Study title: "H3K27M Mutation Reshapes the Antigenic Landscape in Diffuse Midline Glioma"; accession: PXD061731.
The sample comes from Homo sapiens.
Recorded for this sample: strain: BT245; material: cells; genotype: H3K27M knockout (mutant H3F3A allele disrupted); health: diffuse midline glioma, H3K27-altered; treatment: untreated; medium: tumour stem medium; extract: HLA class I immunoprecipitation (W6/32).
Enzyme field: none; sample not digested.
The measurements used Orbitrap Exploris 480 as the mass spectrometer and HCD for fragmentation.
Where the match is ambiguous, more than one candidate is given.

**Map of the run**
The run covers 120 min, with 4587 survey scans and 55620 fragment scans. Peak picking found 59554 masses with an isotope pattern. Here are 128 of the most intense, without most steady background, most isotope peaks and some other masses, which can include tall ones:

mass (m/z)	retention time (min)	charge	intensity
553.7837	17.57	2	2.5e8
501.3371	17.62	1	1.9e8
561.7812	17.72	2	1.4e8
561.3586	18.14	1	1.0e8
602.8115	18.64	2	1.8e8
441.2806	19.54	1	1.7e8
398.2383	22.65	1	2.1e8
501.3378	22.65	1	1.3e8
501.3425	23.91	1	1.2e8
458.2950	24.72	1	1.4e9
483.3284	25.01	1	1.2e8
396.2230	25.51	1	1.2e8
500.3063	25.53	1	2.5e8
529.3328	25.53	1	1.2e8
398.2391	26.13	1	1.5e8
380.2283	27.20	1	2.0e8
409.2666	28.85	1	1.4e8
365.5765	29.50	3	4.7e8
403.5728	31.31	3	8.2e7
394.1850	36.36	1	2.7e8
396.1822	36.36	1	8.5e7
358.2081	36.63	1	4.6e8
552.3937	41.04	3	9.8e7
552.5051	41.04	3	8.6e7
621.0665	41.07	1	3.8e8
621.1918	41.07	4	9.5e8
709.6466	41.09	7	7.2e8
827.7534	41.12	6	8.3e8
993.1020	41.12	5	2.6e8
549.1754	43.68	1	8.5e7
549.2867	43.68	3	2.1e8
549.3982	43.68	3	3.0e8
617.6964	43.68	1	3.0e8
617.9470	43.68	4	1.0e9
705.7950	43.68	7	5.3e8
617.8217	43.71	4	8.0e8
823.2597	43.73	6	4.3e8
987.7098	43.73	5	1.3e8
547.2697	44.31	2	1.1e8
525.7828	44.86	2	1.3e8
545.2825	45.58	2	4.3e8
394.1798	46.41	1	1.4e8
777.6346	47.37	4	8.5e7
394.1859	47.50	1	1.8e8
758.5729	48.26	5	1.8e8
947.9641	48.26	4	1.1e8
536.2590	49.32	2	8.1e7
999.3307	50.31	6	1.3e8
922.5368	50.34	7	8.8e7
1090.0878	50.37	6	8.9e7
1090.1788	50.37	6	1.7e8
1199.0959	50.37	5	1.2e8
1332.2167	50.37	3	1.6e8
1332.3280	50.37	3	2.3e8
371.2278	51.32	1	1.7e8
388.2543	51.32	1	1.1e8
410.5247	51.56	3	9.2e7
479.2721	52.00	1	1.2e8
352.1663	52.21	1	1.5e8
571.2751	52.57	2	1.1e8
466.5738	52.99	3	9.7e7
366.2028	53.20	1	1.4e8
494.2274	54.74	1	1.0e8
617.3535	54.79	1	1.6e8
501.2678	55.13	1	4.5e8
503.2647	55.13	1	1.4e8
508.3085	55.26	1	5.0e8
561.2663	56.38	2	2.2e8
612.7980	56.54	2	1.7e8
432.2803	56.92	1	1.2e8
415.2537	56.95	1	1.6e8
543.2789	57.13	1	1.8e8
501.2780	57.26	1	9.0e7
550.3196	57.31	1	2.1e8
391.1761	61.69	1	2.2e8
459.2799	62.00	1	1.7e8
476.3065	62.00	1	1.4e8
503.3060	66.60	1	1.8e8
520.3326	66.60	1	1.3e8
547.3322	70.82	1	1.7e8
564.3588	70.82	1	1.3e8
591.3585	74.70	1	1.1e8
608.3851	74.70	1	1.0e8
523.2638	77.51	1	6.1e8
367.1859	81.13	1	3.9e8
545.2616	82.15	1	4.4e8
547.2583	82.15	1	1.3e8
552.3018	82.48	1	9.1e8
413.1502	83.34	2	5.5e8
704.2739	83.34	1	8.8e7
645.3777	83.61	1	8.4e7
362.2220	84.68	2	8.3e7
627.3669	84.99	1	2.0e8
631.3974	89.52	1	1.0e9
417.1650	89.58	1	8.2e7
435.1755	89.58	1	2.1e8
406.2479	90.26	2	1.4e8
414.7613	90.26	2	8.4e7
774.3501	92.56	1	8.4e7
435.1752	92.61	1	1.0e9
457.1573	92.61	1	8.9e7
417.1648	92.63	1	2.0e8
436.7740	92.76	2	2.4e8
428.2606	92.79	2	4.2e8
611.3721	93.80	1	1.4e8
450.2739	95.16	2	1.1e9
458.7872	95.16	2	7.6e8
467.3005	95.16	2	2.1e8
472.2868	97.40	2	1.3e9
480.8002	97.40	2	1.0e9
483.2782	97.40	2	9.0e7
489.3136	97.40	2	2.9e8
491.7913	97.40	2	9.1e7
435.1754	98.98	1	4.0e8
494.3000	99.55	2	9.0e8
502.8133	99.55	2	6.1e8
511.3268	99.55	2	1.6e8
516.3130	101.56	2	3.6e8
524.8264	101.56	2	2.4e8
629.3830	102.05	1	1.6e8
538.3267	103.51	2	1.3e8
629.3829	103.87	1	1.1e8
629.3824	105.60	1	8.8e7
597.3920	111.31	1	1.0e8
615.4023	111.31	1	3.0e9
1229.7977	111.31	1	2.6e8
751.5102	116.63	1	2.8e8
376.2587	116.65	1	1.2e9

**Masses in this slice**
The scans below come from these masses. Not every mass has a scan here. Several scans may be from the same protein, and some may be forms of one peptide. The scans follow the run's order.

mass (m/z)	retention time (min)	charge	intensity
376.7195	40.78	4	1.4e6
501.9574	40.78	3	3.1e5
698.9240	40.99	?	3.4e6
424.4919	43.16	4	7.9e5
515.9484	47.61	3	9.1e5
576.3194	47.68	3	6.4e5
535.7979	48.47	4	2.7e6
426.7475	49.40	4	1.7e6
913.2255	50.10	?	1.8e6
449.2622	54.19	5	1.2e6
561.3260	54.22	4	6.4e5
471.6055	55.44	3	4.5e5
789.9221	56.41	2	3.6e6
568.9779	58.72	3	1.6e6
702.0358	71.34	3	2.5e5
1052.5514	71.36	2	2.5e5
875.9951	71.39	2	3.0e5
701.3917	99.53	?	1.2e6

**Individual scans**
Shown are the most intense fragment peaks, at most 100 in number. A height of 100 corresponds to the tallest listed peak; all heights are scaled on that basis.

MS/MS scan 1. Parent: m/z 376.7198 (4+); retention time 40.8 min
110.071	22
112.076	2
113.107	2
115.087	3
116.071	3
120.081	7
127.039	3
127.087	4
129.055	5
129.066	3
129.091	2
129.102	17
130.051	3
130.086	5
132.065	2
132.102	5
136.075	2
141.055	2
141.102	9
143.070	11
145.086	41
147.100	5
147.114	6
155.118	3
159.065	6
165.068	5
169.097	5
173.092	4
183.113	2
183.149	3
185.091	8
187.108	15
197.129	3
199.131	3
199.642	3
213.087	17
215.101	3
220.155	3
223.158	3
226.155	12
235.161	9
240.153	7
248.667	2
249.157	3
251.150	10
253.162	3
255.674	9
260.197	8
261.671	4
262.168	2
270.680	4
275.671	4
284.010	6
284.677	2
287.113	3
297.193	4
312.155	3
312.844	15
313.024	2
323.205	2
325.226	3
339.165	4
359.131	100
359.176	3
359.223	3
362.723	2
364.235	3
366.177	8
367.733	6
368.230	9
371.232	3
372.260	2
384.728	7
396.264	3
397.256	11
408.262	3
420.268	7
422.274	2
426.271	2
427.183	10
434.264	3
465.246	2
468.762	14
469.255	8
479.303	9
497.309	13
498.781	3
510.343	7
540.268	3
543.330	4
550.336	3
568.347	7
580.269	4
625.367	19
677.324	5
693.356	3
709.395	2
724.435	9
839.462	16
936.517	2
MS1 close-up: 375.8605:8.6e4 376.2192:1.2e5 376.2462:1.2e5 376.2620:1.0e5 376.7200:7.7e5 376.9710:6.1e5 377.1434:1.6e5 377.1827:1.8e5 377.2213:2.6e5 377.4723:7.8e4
ID: APKVTAPDVDLHLK 0.99
Peak identities:
m/z 110.071: immonium H
m/z 129.102: y1-H2O
m/z 130.086: y1-NH3
m/z 141.102: a2
m/z 147.114: y1
m/z 169.097: b2
m/z 199.131: y3 2+
m/z 240.153: b5-H2O 2+
m/z 249.157: b5 2+
m/z 255.674: y4 2+
m/z 260.197: y2
m/z 275.671: b6-H2O 2+
m/z 284.677: b6 2+
m/z 297.193: b3
m/z 312.155: int PDV
m/z 312.844: y8 3+
m/z 325.226: int PKV
m/z 362.723: y6 2+
m/z 364.235: int LHL
m/z 366.177: int DLH
m/z 396.264: b4
m/z 397.256: y3
m/z 426.271: int PKVT
m/z 427.183: int PDVD
m/z 465.246: int VDLH
m/z 468.762: y8 2+
m/z 479.303: b5-H2O
m/z 497.309: b5
m/z 510.343: y4
m/z 540.268: int PDVDL
m/z 550.336: b6-H2O
m/z 568.347: b6
m/z 625.367: y5
m/z 677.324: int PDVDLH
m/z 724.435: y6
m/z 839.462: y7
m/z 936.517: y8

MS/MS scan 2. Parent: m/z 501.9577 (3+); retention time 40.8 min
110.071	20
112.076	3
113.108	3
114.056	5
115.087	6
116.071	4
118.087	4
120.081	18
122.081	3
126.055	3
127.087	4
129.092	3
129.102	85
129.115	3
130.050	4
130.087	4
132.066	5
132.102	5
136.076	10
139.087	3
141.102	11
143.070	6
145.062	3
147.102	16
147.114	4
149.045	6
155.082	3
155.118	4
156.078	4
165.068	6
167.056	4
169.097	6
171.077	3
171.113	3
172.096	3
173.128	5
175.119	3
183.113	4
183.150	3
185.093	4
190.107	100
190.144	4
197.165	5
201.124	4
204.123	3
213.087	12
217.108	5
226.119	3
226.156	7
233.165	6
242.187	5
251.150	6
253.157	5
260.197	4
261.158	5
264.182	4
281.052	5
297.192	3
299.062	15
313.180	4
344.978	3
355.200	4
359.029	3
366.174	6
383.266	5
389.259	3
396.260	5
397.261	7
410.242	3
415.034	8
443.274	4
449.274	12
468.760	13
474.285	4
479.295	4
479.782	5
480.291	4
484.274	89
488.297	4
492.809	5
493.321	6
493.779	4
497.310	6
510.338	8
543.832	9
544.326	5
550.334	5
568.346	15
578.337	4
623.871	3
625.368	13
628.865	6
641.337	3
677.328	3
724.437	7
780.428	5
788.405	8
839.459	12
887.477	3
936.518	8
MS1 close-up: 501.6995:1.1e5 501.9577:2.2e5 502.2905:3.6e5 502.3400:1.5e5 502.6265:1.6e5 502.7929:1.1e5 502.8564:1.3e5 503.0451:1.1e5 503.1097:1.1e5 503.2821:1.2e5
Same neutral mass as scan 1, at another charge and at about the same time. The peaks in common include that scan's y2, y3, y4, y5, y6, y7, y8 and y8 2+.
ID: APKVTAPDVDLHLK 0.99
Peak identities:
m/z 110.071: immonium H
m/z 129.102: y1-H2O
m/z 130.087: y1-NH3
m/z 141.102: a2
m/z 147.114: y1
m/z 169.097: b2
m/z 242.187: y2-H2O
m/z 260.197: y2
m/z 297.192: b3
m/z 396.260: b4
m/z 397.261: y3
m/z 468.760: y8 2+
m/z 479.295: b5-H2O
m/z 493.321: y4-NH3
m/z 497.310: b5
m/z 510.338: y4
m/z 550.334: b6-H2O
m/z 568.346: b6
m/z 625.368: y5
m/z 677.328: int PDVDLH
m/z 724.437: y6
m/z 780.428: b8
m/z 839.459: y7
m/z 936.518: y8

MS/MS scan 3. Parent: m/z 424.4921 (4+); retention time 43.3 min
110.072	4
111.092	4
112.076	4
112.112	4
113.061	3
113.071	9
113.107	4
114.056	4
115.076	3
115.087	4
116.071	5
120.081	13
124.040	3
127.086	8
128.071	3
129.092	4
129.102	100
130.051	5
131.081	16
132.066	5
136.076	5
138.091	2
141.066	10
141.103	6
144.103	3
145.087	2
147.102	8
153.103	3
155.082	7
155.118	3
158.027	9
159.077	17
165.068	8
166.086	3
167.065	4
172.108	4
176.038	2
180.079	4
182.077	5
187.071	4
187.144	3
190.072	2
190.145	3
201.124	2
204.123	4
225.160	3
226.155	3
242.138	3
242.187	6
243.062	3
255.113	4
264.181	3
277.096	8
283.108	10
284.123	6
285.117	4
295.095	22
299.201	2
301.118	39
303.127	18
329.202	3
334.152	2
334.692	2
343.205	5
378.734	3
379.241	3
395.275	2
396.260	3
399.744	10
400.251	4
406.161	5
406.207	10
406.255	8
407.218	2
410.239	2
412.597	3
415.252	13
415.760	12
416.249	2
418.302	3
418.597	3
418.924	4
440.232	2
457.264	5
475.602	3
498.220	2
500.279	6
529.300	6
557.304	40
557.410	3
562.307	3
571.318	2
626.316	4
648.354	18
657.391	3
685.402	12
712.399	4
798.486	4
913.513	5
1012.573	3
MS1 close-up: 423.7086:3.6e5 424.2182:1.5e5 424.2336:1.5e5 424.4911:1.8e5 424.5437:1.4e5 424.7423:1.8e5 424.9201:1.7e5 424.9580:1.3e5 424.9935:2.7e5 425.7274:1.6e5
ID: GTLKGPEVDLKGPRLD 0.99
Peak identities:
m/z 131.081: a2
m/z 141.066: b2-H2O
m/z 159.077: b2
m/z 284.123: int GPE
m/z 334.692: y6-NH3 2+
m/z 343.205: y6 2+
m/z 396.260: int LKGP
m/z 399.744: y7 2+
m/z 400.251: b4
m/z 410.239: y15 4+
m/z 440.232: b9-H2O 2+
m/z 457.264: y8 2+
m/z 500.279: y4
m/z 557.304: y5
m/z 562.307: y10-H2O 2+
m/z 571.318: y10 2+
m/z 648.354: y12 2+
m/z 685.402: y6
m/z 712.399: y13 2+
m/z 798.486: y7
m/z 913.513: y8
m/z 1012.573: y9

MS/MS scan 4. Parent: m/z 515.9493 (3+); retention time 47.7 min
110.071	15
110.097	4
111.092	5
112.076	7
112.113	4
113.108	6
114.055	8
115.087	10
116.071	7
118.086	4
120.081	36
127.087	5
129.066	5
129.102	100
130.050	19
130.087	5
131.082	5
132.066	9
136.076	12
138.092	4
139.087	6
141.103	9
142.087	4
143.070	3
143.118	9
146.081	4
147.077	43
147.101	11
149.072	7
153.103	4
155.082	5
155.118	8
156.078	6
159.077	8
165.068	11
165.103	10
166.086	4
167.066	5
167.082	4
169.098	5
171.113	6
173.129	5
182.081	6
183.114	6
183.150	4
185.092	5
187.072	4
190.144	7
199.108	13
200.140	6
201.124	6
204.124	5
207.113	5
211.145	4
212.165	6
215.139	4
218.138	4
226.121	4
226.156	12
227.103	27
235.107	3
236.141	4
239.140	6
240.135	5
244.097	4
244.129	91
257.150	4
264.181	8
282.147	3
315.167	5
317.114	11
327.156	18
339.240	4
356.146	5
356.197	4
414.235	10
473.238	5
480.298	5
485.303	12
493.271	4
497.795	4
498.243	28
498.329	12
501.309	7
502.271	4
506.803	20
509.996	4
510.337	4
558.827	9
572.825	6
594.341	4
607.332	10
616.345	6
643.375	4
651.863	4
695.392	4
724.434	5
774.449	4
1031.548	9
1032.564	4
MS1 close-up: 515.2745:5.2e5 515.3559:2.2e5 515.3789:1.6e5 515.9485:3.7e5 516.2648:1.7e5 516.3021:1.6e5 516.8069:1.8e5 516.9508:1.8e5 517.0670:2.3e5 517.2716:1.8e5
ID: DAKVKTPSFGISAPQ 0.99
Peak identities:
m/z 120.081: immonium F
m/z 129.066: y1-H2O
m/z 130.050: y1-NH3
m/z 147.077: y1
m/z 159.077: a2
m/z 187.072: b2
m/z 199.108: b4-NH3 2+
m/z 226.121: y2-H2O
m/z 227.103: y2-NH3
m/z 244.129: y2
m/z 315.167: b3
m/z 414.235: b4
m/z 572.825: b11 2+
m/z 607.332: b12-H2O 2+
m/z 616.345: b12 2+
m/z 643.375: b6
m/z 651.863: b13 2+
m/z 1031.548: b10

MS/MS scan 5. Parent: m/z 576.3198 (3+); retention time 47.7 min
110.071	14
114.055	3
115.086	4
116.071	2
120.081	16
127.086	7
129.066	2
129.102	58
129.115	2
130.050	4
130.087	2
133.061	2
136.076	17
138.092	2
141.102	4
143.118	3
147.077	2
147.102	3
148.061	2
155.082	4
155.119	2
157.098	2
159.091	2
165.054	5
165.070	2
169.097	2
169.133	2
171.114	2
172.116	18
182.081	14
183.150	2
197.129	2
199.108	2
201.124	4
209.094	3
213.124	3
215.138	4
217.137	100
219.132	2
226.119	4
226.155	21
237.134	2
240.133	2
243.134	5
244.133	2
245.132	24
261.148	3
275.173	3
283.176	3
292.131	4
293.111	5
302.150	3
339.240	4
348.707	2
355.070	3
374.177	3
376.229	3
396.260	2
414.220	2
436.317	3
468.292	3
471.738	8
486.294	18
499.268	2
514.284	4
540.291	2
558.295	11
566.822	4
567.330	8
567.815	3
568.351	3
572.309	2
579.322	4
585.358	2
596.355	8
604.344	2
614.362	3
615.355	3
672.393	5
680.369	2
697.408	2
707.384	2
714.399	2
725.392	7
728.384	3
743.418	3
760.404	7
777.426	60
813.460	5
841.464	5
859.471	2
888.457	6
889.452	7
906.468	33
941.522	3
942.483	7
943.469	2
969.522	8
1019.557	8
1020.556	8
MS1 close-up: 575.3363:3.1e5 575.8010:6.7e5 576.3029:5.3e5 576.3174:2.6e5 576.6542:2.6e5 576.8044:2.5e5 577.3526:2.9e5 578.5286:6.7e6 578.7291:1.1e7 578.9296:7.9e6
ID: GPKIKGDMDISVPKLE 0.90
Peak identities:
m/z 127.086: a2
m/z 130.050: y1-H2O
m/z 148.061: y1
m/z 155.082: b2
m/z 243.134: y2-H2O
m/z 261.148: y2
m/z 283.176: b3
m/z 348.707: b7 2+
m/z 396.260: b4
m/z 414.220: b8 2+
m/z 471.738: b9 2+
m/z 486.294: y4
m/z 585.358: y5
m/z 672.393: y6
m/z 725.392: b14-NH3 2+
m/z 942.483: b9

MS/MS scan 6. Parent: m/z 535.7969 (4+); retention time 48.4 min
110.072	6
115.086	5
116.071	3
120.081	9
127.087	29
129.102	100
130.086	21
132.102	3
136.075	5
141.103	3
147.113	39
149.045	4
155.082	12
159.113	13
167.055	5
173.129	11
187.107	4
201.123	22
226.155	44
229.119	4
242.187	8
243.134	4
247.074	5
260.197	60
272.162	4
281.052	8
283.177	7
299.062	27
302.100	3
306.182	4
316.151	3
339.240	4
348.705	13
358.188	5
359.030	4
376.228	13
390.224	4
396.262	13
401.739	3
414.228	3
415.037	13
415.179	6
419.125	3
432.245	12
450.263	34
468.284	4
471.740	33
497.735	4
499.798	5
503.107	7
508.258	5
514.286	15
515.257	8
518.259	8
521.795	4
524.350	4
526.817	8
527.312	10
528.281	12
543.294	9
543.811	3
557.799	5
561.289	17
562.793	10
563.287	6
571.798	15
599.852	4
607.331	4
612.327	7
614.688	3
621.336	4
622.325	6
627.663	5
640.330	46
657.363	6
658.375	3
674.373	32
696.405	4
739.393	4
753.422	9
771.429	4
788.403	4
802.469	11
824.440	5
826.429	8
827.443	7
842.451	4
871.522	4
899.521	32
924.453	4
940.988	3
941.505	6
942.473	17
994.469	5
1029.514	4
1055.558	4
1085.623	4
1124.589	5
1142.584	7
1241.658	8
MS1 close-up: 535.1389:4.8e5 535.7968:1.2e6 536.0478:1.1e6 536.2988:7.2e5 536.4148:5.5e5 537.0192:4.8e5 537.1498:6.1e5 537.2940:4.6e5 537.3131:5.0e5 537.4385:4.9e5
Compared with scan 5, the neutral mass is about 413.22 Da heavier. The peaks in common include that scan's b2, b3, b4, b7 2+, b8 2+, b9 and b9 2+. Shifted by that mass: that scan's y1 to 561.289 (y5 here), y2 to 674.373 (y6 here), y4 to 899.521 (y8 here), y6 to 1085.623 (y10 here).
ID: GPKIKGDMDISVPKLEGDLK 0.99
Peak identities:
m/z 127.087: a2
m/z 129.102: y1-H2O
m/z 130.086: y1-NH3
m/z 147.113: y1
m/z 155.082: b2
m/z 159.113: int SV-CO
m/z 173.129: int IS-CO
m/z 187.107: int SV
m/z 201.123: int IS
m/z 226.155: int PK
m/z 229.119: int DI
m/z 242.187: y2-H2O
m/z 243.134: int LE
m/z 247.074: int DM
m/z 260.197: y2
m/z 283.177: b3
m/z 302.100: int EGD
m/z 316.151: int DIS
m/z 339.240: int PKI
m/z 348.705: b7 2+
m/z 396.262: b4
m/z 401.739: y7 2+
m/z 414.228: b8 2+
m/z 415.179: int LEGD
m/z 419.125: int GDMD
m/z 432.245: y4
m/z 450.263: y8 2+
m/z 468.284: int PKLE
m/z 471.740: b9 2+
m/z 499.798: y9 2+
m/z 524.350: b5
m/z 528.281: b10 2+
m/z 561.289: y5
m/z 562.793: b11-H2O 2+
m/z 563.287: b11-NH3 2+
m/z 571.798: b11 2+
m/z 599.852: y11 2+
m/z 612.327: b12-H2O 2+
m/z 621.336: b12 2+
m/z 627.663: b18 3+
m/z 640.330: int PKLEGD
m/z 657.363: y12 2+
m/z 674.373: y6
m/z 696.405: b7
m/z 802.469: y7
m/z 827.443: b8
m/z 899.521: y8
m/z 924.453: b9-H2O
m/z 940.988: b18 2+
m/z 942.473: b9
m/z 1055.558: b10
m/z 1085.623: y10
m/z 1124.589: b11-H2O
m/z 1142.584: b11
m/z 1241.658: b12

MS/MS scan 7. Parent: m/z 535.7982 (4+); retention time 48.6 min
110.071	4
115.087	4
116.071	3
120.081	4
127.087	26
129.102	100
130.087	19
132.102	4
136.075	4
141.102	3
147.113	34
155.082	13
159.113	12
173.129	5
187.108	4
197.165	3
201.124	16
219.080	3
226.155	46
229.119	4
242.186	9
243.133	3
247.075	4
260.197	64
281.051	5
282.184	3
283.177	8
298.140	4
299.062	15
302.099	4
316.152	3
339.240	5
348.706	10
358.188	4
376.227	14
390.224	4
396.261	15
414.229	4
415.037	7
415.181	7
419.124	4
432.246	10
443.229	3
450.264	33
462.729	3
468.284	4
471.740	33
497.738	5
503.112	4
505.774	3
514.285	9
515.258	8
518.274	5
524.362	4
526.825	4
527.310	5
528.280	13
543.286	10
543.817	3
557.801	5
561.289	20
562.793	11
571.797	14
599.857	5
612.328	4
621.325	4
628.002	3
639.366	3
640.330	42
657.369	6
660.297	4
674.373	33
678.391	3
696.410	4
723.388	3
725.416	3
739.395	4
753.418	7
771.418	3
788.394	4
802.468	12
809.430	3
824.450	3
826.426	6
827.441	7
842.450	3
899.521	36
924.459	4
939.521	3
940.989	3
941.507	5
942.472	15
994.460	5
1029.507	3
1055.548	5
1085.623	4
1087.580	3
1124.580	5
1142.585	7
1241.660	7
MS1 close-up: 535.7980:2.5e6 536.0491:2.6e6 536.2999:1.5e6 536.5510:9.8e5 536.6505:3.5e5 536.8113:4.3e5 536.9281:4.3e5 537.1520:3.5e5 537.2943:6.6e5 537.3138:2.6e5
The same precursor as scan 6 and at about the same time. Shared peaks include scan 6's y5, y6, y7, y8, y8 2+, y10, y11 2+ and y12 2+.
ID: GPKIKGDMDISVPKLEGDLK 0.99
Peak identities:
m/z 127.087: a2
m/z 129.102: y1-H2O
m/z 130.087: y1-NH3
m/z 147.113: y1
m/z 155.082: b2
m/z 159.113: int SV-CO
m/z 173.129: int IS-CO
m/z 187.108: int SV
m/z 201.124: int IS
m/z 219.080: int DM-CO
m/z 226.155: int PK
m/z 229.119: int DI
m/z 242.186: y2-H2O
m/z 243.133: int LE
m/z 247.075: int DM
m/z 260.197: y2
m/z 282.184: b6-H2O 2+
m/z 283.177: b3
m/z 298.140: int DIS-H2O
m/z 302.099: int EGD
m/z 316.152: int DIS
m/z 339.240: int PKI
m/z 348.706: b7 2+
m/z 396.261: b4
m/z 414.229: b8 2+
m/z 415.181: int LEGD
m/z 419.124: int GDMD
m/z 432.246: y4
m/z 450.264: y8 2+
m/z 462.729: b9-H2O 2+
m/z 468.284: int PKLE
m/z 471.740: b9 2+
m/z 524.362: b5
m/z 528.280: b10 2+
m/z 561.289: y5
m/z 562.793: b11-H2O 2+
m/z 571.797: b11 2+
m/z 599.857: y11 2+
m/z 612.328: b12-H2O 2+
m/z 640.330: int PKLEGD
m/z 657.369: y12 2+
m/z 674.373: y6
m/z 678.391: b7-H2O
m/z 696.410: b7
m/z 802.468: y7
m/z 809.430: b8-H2O
m/z 827.441: b8
m/z 899.521: y8
m/z 924.459: b9-H2O
m/z 940.989: b18 2+
m/z 942.472: b9
m/z 1055.548: b10
m/z 1085.623: y10
m/z 1124.580: b11-H2O
m/z 1142.585: b11
m/z 1241.660: b12

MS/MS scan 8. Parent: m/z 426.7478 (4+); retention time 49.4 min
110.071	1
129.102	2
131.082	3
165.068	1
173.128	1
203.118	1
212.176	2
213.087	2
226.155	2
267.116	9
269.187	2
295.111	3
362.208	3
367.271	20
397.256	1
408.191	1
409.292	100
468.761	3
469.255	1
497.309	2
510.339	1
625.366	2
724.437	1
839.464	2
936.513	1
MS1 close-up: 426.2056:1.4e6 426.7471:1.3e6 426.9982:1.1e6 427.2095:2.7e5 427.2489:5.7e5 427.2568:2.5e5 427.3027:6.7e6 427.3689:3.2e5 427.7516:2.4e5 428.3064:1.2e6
Against scan 2, the neutral mass is about 200.11 Da heavier. Recurring here: that scan's y3, y4, y5, y6, y7, y8 and y8 2+. Shifted by that mass: scan 2's b3 to 497.309 (b5 here).
ID: ISAPKVTAPDVDLHLK 0.90
Peak identities:
m/z 110.071: immonium H
m/z 129.102: y1-H2O
m/z 173.128: a2
m/z 397.256: y3
m/z 468.761: y8 2+
m/z 497.309: b5
m/z 510.339: y4
m/z 625.366: y5
m/z 724.437: y6
m/z 839.464: y7
m/z 936.513: y8

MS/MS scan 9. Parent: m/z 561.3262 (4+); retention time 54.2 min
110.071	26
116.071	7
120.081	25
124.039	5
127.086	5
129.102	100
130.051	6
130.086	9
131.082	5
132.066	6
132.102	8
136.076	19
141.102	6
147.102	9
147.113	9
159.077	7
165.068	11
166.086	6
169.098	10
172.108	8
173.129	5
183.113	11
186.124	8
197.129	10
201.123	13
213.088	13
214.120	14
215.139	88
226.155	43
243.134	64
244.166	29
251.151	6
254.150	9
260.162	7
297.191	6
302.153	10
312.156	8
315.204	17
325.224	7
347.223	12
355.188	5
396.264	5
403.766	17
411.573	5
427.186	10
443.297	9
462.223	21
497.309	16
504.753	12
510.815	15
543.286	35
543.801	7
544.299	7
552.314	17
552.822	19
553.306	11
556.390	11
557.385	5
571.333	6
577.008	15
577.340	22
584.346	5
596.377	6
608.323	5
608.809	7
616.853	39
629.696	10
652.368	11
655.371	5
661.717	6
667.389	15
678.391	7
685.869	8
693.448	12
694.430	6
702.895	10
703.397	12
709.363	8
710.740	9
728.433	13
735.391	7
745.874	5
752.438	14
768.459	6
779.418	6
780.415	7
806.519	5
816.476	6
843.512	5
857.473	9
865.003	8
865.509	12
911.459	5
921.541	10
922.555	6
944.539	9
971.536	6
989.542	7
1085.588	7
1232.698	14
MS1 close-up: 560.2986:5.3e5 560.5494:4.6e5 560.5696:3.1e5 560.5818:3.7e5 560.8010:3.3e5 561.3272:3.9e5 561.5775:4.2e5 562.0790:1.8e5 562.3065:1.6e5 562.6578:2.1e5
ID: LEISAPKVTAPDVDLHLKAPK 0.99
Peak identities:
m/z 110.071: immonium H
m/z 129.102: y1-H2O
m/z 130.086: y1-NH3
m/z 147.113: y1
m/z 215.139: a2
m/z 226.155: y2-H2O
m/z 243.134: b2
m/z 244.166: y2
m/z 297.191: y3-H2O
m/z 312.156: int PDV
m/z 315.204: y3
m/z 325.224: int PKV
m/z 347.223: y6 2+
m/z 403.766: y7 2+
m/z 411.573: y11 3+
m/z 427.186: int PDVD
m/z 443.297: y4
m/z 497.309: int PKVTA
m/z 510.815: y9 2+
m/z 556.390: y5
m/z 577.008: y16 3+
m/z 577.340: y16 3+ iso1
m/z 616.853: y11 2+
m/z 629.696: y18 3+
m/z 652.368: y12 2+
m/z 667.389: y19 3+
m/z 693.448: y6
m/z 702.895: y13 2+
m/z 703.397: y13 2+ iso1
m/z 752.438: y14 2+
m/z 806.519: y7
m/z 816.476: y15 2+
m/z 865.003: y16 2+
m/z 865.509: y16 2+ iso1
m/z 921.541: y8
m/z 1232.698: y11

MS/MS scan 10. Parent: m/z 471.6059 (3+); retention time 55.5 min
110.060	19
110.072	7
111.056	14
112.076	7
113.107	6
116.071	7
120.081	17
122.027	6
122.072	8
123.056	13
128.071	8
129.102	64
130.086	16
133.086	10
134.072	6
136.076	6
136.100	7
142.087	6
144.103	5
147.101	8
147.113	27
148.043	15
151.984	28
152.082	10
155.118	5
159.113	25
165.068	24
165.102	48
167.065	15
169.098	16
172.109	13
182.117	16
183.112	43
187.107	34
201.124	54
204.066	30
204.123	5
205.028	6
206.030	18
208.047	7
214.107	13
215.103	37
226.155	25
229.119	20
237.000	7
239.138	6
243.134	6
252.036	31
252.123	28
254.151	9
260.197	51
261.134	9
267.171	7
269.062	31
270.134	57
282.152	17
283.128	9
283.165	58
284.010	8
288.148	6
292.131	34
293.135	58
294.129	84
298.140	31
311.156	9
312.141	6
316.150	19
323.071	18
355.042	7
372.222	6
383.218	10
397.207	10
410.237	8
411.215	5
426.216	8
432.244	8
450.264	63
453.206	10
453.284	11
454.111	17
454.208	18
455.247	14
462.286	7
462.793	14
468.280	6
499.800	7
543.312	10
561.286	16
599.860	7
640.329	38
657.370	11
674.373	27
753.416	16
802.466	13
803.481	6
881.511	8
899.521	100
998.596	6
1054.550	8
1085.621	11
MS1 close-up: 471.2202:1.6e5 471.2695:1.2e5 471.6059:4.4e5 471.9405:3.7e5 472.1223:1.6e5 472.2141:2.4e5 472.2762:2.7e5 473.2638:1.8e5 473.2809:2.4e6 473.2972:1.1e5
ID: VDISVPKIEGDLK 0.99
Peak identities:
m/z 129.102: y1-H2O
m/z 130.086: y1-NH3
m/z 147.113: y1
m/z 187.107: a2
m/z 215.103: b2
m/z 260.197: y2
m/z 298.140: int DIS-H2O
m/z 316.150: int DIS
m/z 397.207: b4-H2O
m/z 432.244: y4
m/z 450.264: y8 2+
m/z 468.280: int PKIE
m/z 499.800: y9 2+
m/z 543.312: y10 2+
m/z 561.286: y5
m/z 599.860: y11 2+
m/z 640.329: int PKIEGD
m/z 657.370: y12 2+
m/z 674.373: y6
m/z 802.466: y7
m/z 881.511: y8-H2O
m/z 899.521: y8
m/z 998.596: y9
m/z 1085.621: y10

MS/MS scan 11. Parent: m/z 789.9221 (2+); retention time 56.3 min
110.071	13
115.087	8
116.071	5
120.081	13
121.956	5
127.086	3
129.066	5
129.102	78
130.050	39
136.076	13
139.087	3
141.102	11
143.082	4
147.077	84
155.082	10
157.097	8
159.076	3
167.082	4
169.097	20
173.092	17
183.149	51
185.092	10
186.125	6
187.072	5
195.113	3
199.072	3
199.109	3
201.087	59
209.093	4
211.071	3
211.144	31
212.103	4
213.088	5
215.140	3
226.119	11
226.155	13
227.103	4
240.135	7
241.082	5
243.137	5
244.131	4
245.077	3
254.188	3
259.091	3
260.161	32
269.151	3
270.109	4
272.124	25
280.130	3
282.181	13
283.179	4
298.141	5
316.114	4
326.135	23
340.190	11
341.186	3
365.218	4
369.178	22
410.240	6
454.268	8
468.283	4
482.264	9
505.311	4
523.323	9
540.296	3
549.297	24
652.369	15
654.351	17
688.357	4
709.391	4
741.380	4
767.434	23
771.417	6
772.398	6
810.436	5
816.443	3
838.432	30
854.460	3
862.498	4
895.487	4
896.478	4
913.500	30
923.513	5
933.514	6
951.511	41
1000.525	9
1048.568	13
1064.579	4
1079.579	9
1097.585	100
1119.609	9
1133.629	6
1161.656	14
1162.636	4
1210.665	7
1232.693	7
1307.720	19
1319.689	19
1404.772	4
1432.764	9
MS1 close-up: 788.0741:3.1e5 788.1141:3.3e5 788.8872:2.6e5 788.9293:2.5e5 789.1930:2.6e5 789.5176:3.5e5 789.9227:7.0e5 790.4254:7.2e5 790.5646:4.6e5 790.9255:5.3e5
ID: AEAPLPSPKLEGELQ 0.99
Peak identities:
m/z 129.066: y1-H2O
m/z 130.050: y1-NH3
m/z 141.102: int AP-CO
m/z 147.077: y1
m/z 157.097: int PS-CO
m/z 159.076: int EG-CO
m/z 167.082: int PS-H2O
m/z 169.097: int AP
m/z 173.092: a2
m/z 183.149: int PL-CO
m/z 185.092: int PS
m/z 187.072: int EG
m/z 201.087: b2
m/z 211.144: int PL
m/z 226.155: int PK
m/z 243.137: y2-NH3
m/z 244.131: a3
m/z 260.161: y2
m/z 272.124: b3
m/z 280.130: int EAP-H2O
m/z 282.181: int APL
m/z 298.141: int EAP
m/z 316.114: int EGE
m/z 369.178: b4
m/z 410.240: int PSPK
m/z 454.268: a5
m/z 468.283: int PKLE
m/z 482.264: b5
m/z 523.323: int PSPKL
m/z 540.296: y10-H2O 2+
m/z 549.297: y10 2+
m/z 652.369: int PSPKLE
m/z 654.351: int PKLEGE
m/z 688.357: y6
m/z 816.443: y7
m/z 895.487: y8-H2O
m/z 896.478: y8-NH3
m/z 913.500: y8
m/z 1000.525: y9
m/z 1079.579: y10-H2O
m/z 1097.585: y10
m/z 1133.629: b11
m/z 1210.665: y11
m/z 1307.720: y12
m/z 1319.689: b13
m/z 1404.772: a14
m/z 1432.764: b14

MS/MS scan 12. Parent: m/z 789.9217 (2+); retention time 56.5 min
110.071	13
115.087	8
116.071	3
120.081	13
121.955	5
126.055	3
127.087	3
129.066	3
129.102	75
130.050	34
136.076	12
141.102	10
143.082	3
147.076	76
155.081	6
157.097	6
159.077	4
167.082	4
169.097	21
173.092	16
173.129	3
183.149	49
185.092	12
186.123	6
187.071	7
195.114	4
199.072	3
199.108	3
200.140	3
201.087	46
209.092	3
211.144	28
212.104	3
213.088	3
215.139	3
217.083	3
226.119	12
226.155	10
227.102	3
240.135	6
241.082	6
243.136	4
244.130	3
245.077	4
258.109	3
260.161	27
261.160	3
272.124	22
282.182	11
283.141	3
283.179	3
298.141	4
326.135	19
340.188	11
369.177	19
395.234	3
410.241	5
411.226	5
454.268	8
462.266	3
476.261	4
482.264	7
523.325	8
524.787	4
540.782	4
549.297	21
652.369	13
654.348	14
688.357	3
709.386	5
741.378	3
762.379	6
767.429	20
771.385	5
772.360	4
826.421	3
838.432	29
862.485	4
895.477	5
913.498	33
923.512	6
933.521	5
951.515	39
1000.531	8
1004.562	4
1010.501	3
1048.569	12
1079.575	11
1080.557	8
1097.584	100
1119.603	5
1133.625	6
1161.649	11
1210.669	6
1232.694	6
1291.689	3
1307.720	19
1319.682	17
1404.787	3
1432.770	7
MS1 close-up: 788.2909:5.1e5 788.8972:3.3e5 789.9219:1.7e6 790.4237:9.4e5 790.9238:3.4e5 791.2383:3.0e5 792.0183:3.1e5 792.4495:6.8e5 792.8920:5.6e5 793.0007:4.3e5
The same precursor as scan 11 and at about the same time. Shared peaks include scan 11's y2, y6, y8, y9, y10, y10 2+, y11 and y12.
ID: AEAPLPSPKLEGELQ 0.99
Peak identities:
m/z 129.066: y1-H2O
m/z 130.050: y1-NH3
m/z 141.102: int AP-CO
m/z 147.076: y1
m/z 157.097: int PS-CO
m/z 159.077: int EG-CO
m/z 167.082: int PS-H2O
m/z 169.097: int AP
m/z 173.092: a2
m/z 183.149: int PL-CO
m/z 185.092: int PS
m/z 187.071: int EG
m/z 201.087: b2
m/z 211.144: int PL
m/z 226.155: int PK
m/z 243.136: y2-NH3
m/z 244.130: a3
m/z 260.161: y2
m/z 272.124: b3
m/z 282.182: int APL
m/z 298.141: int EAP
m/z 369.177: b4
m/z 410.241: int PSPK
m/z 411.226: int EAPL
m/z 454.268: a5
m/z 482.264: b5
m/z 523.325: int PSPKL
m/z 540.782: y10-NH3 2+
m/z 549.297: y10 2+
m/z 652.369: int PSPKLE
m/z 654.348: int PKLEGE
m/z 688.357: y6
m/z 913.498: y8
m/z 1000.531: y9
m/z 1079.575: y10-H2O
m/z 1080.557: y10-NH3
m/z 1097.584: y10
m/z 1133.625: b11
m/z 1210.669: y11
m/z 1291.689: a13
m/z 1307.720: y12
m/z 1319.682: b13
m/z 1432.770: b14

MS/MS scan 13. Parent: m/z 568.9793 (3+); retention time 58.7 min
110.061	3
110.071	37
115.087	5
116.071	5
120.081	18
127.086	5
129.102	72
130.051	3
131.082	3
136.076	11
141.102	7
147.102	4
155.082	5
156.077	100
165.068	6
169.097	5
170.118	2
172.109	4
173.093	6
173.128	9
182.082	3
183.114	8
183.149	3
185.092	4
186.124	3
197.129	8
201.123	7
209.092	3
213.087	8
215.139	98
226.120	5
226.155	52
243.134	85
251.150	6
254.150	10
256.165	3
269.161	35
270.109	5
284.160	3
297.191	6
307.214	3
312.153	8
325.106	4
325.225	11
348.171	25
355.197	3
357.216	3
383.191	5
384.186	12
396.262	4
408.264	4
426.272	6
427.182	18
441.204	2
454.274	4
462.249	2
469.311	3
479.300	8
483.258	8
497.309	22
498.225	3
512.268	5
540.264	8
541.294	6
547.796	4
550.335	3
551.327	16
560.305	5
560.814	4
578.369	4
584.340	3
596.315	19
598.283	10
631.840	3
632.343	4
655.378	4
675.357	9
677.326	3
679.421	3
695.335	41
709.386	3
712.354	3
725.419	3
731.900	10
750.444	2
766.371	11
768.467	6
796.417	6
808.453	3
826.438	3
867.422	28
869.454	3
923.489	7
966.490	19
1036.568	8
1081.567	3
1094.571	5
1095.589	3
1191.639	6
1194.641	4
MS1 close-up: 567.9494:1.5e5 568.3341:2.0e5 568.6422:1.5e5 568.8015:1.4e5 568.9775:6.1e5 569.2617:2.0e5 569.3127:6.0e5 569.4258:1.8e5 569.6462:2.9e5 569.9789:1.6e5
Against scan 9, the neutral mass is about 537.36 Da lighter. The peaks in common include scan 9's b2. Shifted by that mass, divided by the ion's charge: scan 9's y7 to 269.161 (y2 here), y8 to 384.186 (y3 here), y11 to 695.335 (y6 here), y11 2+ to 348.171 (y6 2+ here), y15 2+ to 547.796 (y10 2+ here).
ID: LEISAPKVTAPDVDLH 0.99
Peak identities:
m/z 110.071: immonium H
m/z 141.102: int AP-CO
m/z 155.082: int TA-H2O
m/z 156.077: y1
m/z 169.097: int AP
m/z 173.093: int TA
m/z 173.128: int IS-CO
m/z 183.114: int IS-H2O
m/z 185.092: int PD-CO
m/z 201.123: int IS
m/z 213.087: int PD
m/z 215.139: a2
m/z 226.155: int PK
m/z 243.134: b2
m/z 251.150: y2-H2O
m/z 269.161: y2
m/z 297.191: int APK
m/z 312.153: int PDV
m/z 325.225: int PKV
m/z 348.171: y6 2+
m/z 383.191: int APDV
m/z 384.186: y3
m/z 396.262: int APKV
m/z 426.272: int PKVT
m/z 427.182: int PDVD
m/z 483.258: y4
m/z 497.309: int PKVTA
m/z 540.264: int PDVDL
m/z 547.796: y10 2+
m/z 598.283: y5
m/z 631.840: y12 2+
m/z 632.343: y12 2+ iso1
m/z 675.357: y13 2+
m/z 677.326: y6-H2O
m/z 695.335: y6
m/z 731.900: y14 2+
m/z 766.371: y7
m/z 796.417: y15 2+
m/z 867.422: y8
m/z 966.490: y9
m/z 1191.639: y11

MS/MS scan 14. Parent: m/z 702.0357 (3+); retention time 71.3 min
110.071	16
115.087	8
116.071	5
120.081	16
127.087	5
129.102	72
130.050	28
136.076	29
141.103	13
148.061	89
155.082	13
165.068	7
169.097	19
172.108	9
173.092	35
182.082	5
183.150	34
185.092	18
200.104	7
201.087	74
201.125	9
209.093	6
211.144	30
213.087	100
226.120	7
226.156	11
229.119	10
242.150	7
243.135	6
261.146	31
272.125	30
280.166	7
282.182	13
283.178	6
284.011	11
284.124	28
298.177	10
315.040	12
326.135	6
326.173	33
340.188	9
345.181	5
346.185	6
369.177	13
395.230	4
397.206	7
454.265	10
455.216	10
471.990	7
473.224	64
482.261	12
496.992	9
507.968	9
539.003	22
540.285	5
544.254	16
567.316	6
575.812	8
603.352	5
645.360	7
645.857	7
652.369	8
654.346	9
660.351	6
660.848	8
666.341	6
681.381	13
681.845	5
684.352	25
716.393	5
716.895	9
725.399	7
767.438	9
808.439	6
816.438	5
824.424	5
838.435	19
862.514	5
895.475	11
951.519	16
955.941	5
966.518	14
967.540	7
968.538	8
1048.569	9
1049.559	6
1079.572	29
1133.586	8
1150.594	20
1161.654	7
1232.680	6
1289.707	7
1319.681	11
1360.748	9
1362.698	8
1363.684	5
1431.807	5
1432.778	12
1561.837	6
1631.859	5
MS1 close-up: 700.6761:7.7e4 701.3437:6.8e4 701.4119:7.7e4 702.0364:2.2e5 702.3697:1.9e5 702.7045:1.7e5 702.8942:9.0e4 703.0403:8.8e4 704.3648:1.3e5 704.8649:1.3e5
Compared with scan 11, this peptide measures about 525.26 Da heavier. Shared peaks include that scan's b2, b3, b4, b5, b13 and b14.
ID: AEAPLPSPKLEGELQAPDLE 0.99
Peak identities:
m/z 130.050: y1-H2O
m/z 148.061: y1
m/z 173.092: a2
m/z 201.087: b2
m/z 243.135: y2-H2O
m/z 261.146: y2
m/z 272.125: b3
m/z 280.166: int LPS-H2O
m/z 282.182: int APL
m/z 284.124: int APD
m/z 298.177: int LPS
m/z 326.173: int PDL
m/z 369.177: b4
m/z 395.230: int PLPS
m/z 397.206: int APDL
m/z 454.265: a5
m/z 455.216: y4-H2O
m/z 473.224: y4
m/z 482.261: b5
m/z 544.254: y5
m/z 567.316: b11 2+
m/z 652.369: int PSPKLE
m/z 654.346: int PKLEGE
m/z 660.351: b13 2+
m/z 660.848: b13 2+ iso1
m/z 666.341: b7
m/z 716.895: b14 2+
m/z 816.438: b16 2+
m/z 1319.681: b13
m/z 1432.778: b14
m/z 1631.859: b16

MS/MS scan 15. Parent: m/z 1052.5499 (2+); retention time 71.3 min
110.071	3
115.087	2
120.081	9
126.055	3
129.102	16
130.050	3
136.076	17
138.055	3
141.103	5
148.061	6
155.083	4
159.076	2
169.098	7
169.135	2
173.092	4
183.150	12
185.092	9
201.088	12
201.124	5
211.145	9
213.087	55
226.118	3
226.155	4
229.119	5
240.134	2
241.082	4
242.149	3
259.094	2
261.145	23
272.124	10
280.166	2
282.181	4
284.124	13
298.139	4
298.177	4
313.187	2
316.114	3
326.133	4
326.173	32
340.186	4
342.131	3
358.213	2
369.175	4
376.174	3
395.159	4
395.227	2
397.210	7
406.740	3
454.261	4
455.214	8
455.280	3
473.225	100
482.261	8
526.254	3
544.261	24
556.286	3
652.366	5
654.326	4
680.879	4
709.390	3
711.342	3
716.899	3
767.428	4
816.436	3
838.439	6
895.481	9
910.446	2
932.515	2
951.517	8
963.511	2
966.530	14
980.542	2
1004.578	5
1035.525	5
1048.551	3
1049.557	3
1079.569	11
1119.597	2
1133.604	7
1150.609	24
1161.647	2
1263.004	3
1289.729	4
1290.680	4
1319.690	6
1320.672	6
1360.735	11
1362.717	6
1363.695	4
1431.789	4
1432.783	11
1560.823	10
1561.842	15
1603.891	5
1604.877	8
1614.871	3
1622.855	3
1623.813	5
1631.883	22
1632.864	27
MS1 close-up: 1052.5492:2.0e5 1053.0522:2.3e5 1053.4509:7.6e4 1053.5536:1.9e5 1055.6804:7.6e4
The same neutral mass as scan 14, in a different charge state and at about the same time. Recurring here: scan 14's b14, b14 2+, b16, b16 2+, y1, y2, y4 and y5.
ID: AEAPLPSPKLEGELQAPDLE 0.99
Peak identities:
m/z 130.050: y1-H2O
m/z 148.061: y1
m/z 173.092: a2
m/z 201.088: b2
m/z 261.145: y2
m/z 272.124: b3
m/z 280.166: int LPS-H2O
m/z 282.181: int APL
m/z 284.124: int APD
m/z 298.139: int EAP
m/z 298.177: int LPS
m/z 313.187: int SPK
m/z 316.114: int EGE
m/z 326.173: int PDL
m/z 369.175: b4
m/z 376.174: y3
m/z 395.227: int PLPS
m/z 397.210: int APDL
m/z 455.214: y4-H2O
m/z 473.225: y4
m/z 482.261: b5
m/z 526.254: y5-H2O
m/z 544.261: y5
m/z 652.366: int PSPKLE
m/z 716.899: b14 2+
m/z 816.436: b16 2+
m/z 1004.578: b10
m/z 1133.604: b11
m/z 1319.690: b13
m/z 1432.783: b14
m/z 1560.823: b15
m/z 1622.855: y15
m/z 1631.883: b16

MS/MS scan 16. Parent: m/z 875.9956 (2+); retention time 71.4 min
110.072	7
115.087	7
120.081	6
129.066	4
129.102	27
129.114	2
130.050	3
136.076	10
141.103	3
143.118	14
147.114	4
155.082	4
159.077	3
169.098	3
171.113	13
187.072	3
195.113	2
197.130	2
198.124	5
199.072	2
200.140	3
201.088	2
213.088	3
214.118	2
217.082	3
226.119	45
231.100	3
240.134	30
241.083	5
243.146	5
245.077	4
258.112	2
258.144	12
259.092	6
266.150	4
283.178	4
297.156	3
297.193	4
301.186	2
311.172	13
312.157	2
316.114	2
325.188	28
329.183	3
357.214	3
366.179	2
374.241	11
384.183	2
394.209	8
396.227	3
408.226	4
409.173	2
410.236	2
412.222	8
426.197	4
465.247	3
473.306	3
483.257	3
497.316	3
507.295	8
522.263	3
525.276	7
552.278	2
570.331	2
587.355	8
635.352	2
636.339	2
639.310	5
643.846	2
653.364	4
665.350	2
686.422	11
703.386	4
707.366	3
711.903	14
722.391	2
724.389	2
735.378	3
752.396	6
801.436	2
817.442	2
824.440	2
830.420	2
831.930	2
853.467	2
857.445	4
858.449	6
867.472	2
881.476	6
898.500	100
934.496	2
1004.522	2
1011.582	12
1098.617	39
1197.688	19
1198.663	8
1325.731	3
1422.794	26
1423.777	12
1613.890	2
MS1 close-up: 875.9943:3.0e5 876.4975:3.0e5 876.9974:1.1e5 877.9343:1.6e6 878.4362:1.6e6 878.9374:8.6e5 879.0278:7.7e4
ID: GISAPQVSIPDVNVNLK 0.99
Peak identities:
m/z 129.102: y1-H2O
m/z 141.103: int AP-CO
m/z 143.118: a2
m/z 147.114: y1
m/z 159.077: int SA
m/z 169.098: int AP
m/z 171.113: b2
m/z 198.124: int PQ-CO
m/z 213.088: int PD
m/z 214.118: int VN
m/z 226.119: int PQ
m/z 240.134: b3-H2O
m/z 258.144: b3
m/z 297.156: int APQ
m/z 301.186: a4
m/z 311.172: b4-H2O
m/z 312.157: int PDV
m/z 325.188: int PQV
m/z 329.183: b4
m/z 357.214: y3-NH3
m/z 374.241: y3
m/z 396.227: int APQV
m/z 408.226: b5-H2O
m/z 412.222: int PQVS
m/z 426.197: int PDVN
m/z 473.306: y4
m/z 570.331: y5-NH3
m/z 587.355: y5
m/z 635.352: b7-H2O
m/z 636.339: b7-NH3
m/z 639.310: int PDVNVN
m/z 653.364: b7
m/z 686.422: y6
m/z 703.386: y13-NH3 2+
m/z 711.903: y13 2+
m/z 722.391: b8-H2O
m/z 801.436: y7
m/z 853.467: b9
m/z 867.472: precursor-NH3 2+
m/z 881.476: y8-NH3
m/z 898.500: y8
m/z 1011.582: y9
m/z 1098.617: y10
m/z 1197.688: y11
m/z 1325.731: y12
m/z 1422.794: y13

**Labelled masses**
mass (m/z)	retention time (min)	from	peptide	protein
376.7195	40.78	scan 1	APKVTAPDVDLHLK	AHNAK
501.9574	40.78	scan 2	APKVTAPDVDLHLK	AHNAK
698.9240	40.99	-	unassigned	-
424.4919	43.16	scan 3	GTLKGPEVDLKGPRLD	AHNAK
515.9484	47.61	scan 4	DAKVKTPSFGISAPQ	AHNAK
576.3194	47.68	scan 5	GPKIKGDMDISVPKLE	AHNAK
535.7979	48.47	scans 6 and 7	GPKIKGDMDISVPKLEGDLK	AHNAK
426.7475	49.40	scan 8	ISAPKVTAPDVDLHLK	AHNAK
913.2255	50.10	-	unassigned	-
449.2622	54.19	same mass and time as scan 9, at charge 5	LEISAPKVTAPDVDLHLKAPK	AHNAK
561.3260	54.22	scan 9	LEISAPKVTAPDVDLHLKAPK	AHNAK
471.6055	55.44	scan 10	VDISVPKIEGDLK	AHNAK
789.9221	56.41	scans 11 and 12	AEAPLPSPKLEGELQ	AHNAK
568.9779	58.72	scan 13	LEISAPKVTAPDVDLH	AHNAK
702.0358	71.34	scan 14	AEAPLPSPKLEGELQAPDLE	AHNAK
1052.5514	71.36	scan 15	AEAPLPSPKLEGELQAPDLE	AHNAK
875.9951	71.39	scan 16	GISAPQVSIPDVNVNLK	AHNAK
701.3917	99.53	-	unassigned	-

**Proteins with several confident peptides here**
- Scans 1, 2, 3, 4, 5, 6, 7, 8, 9, 10, 11, 12, 13, 14, 15 and 16: 12 peptides of Neuroblast differentiation-associated protein AHNAK (AHNAK, Q09666). These scans cover residues 4530-4549, 4876-4891, 4909-4929, 5104-5123, 5148-5160 and 5179-5204 of its 5890 residues.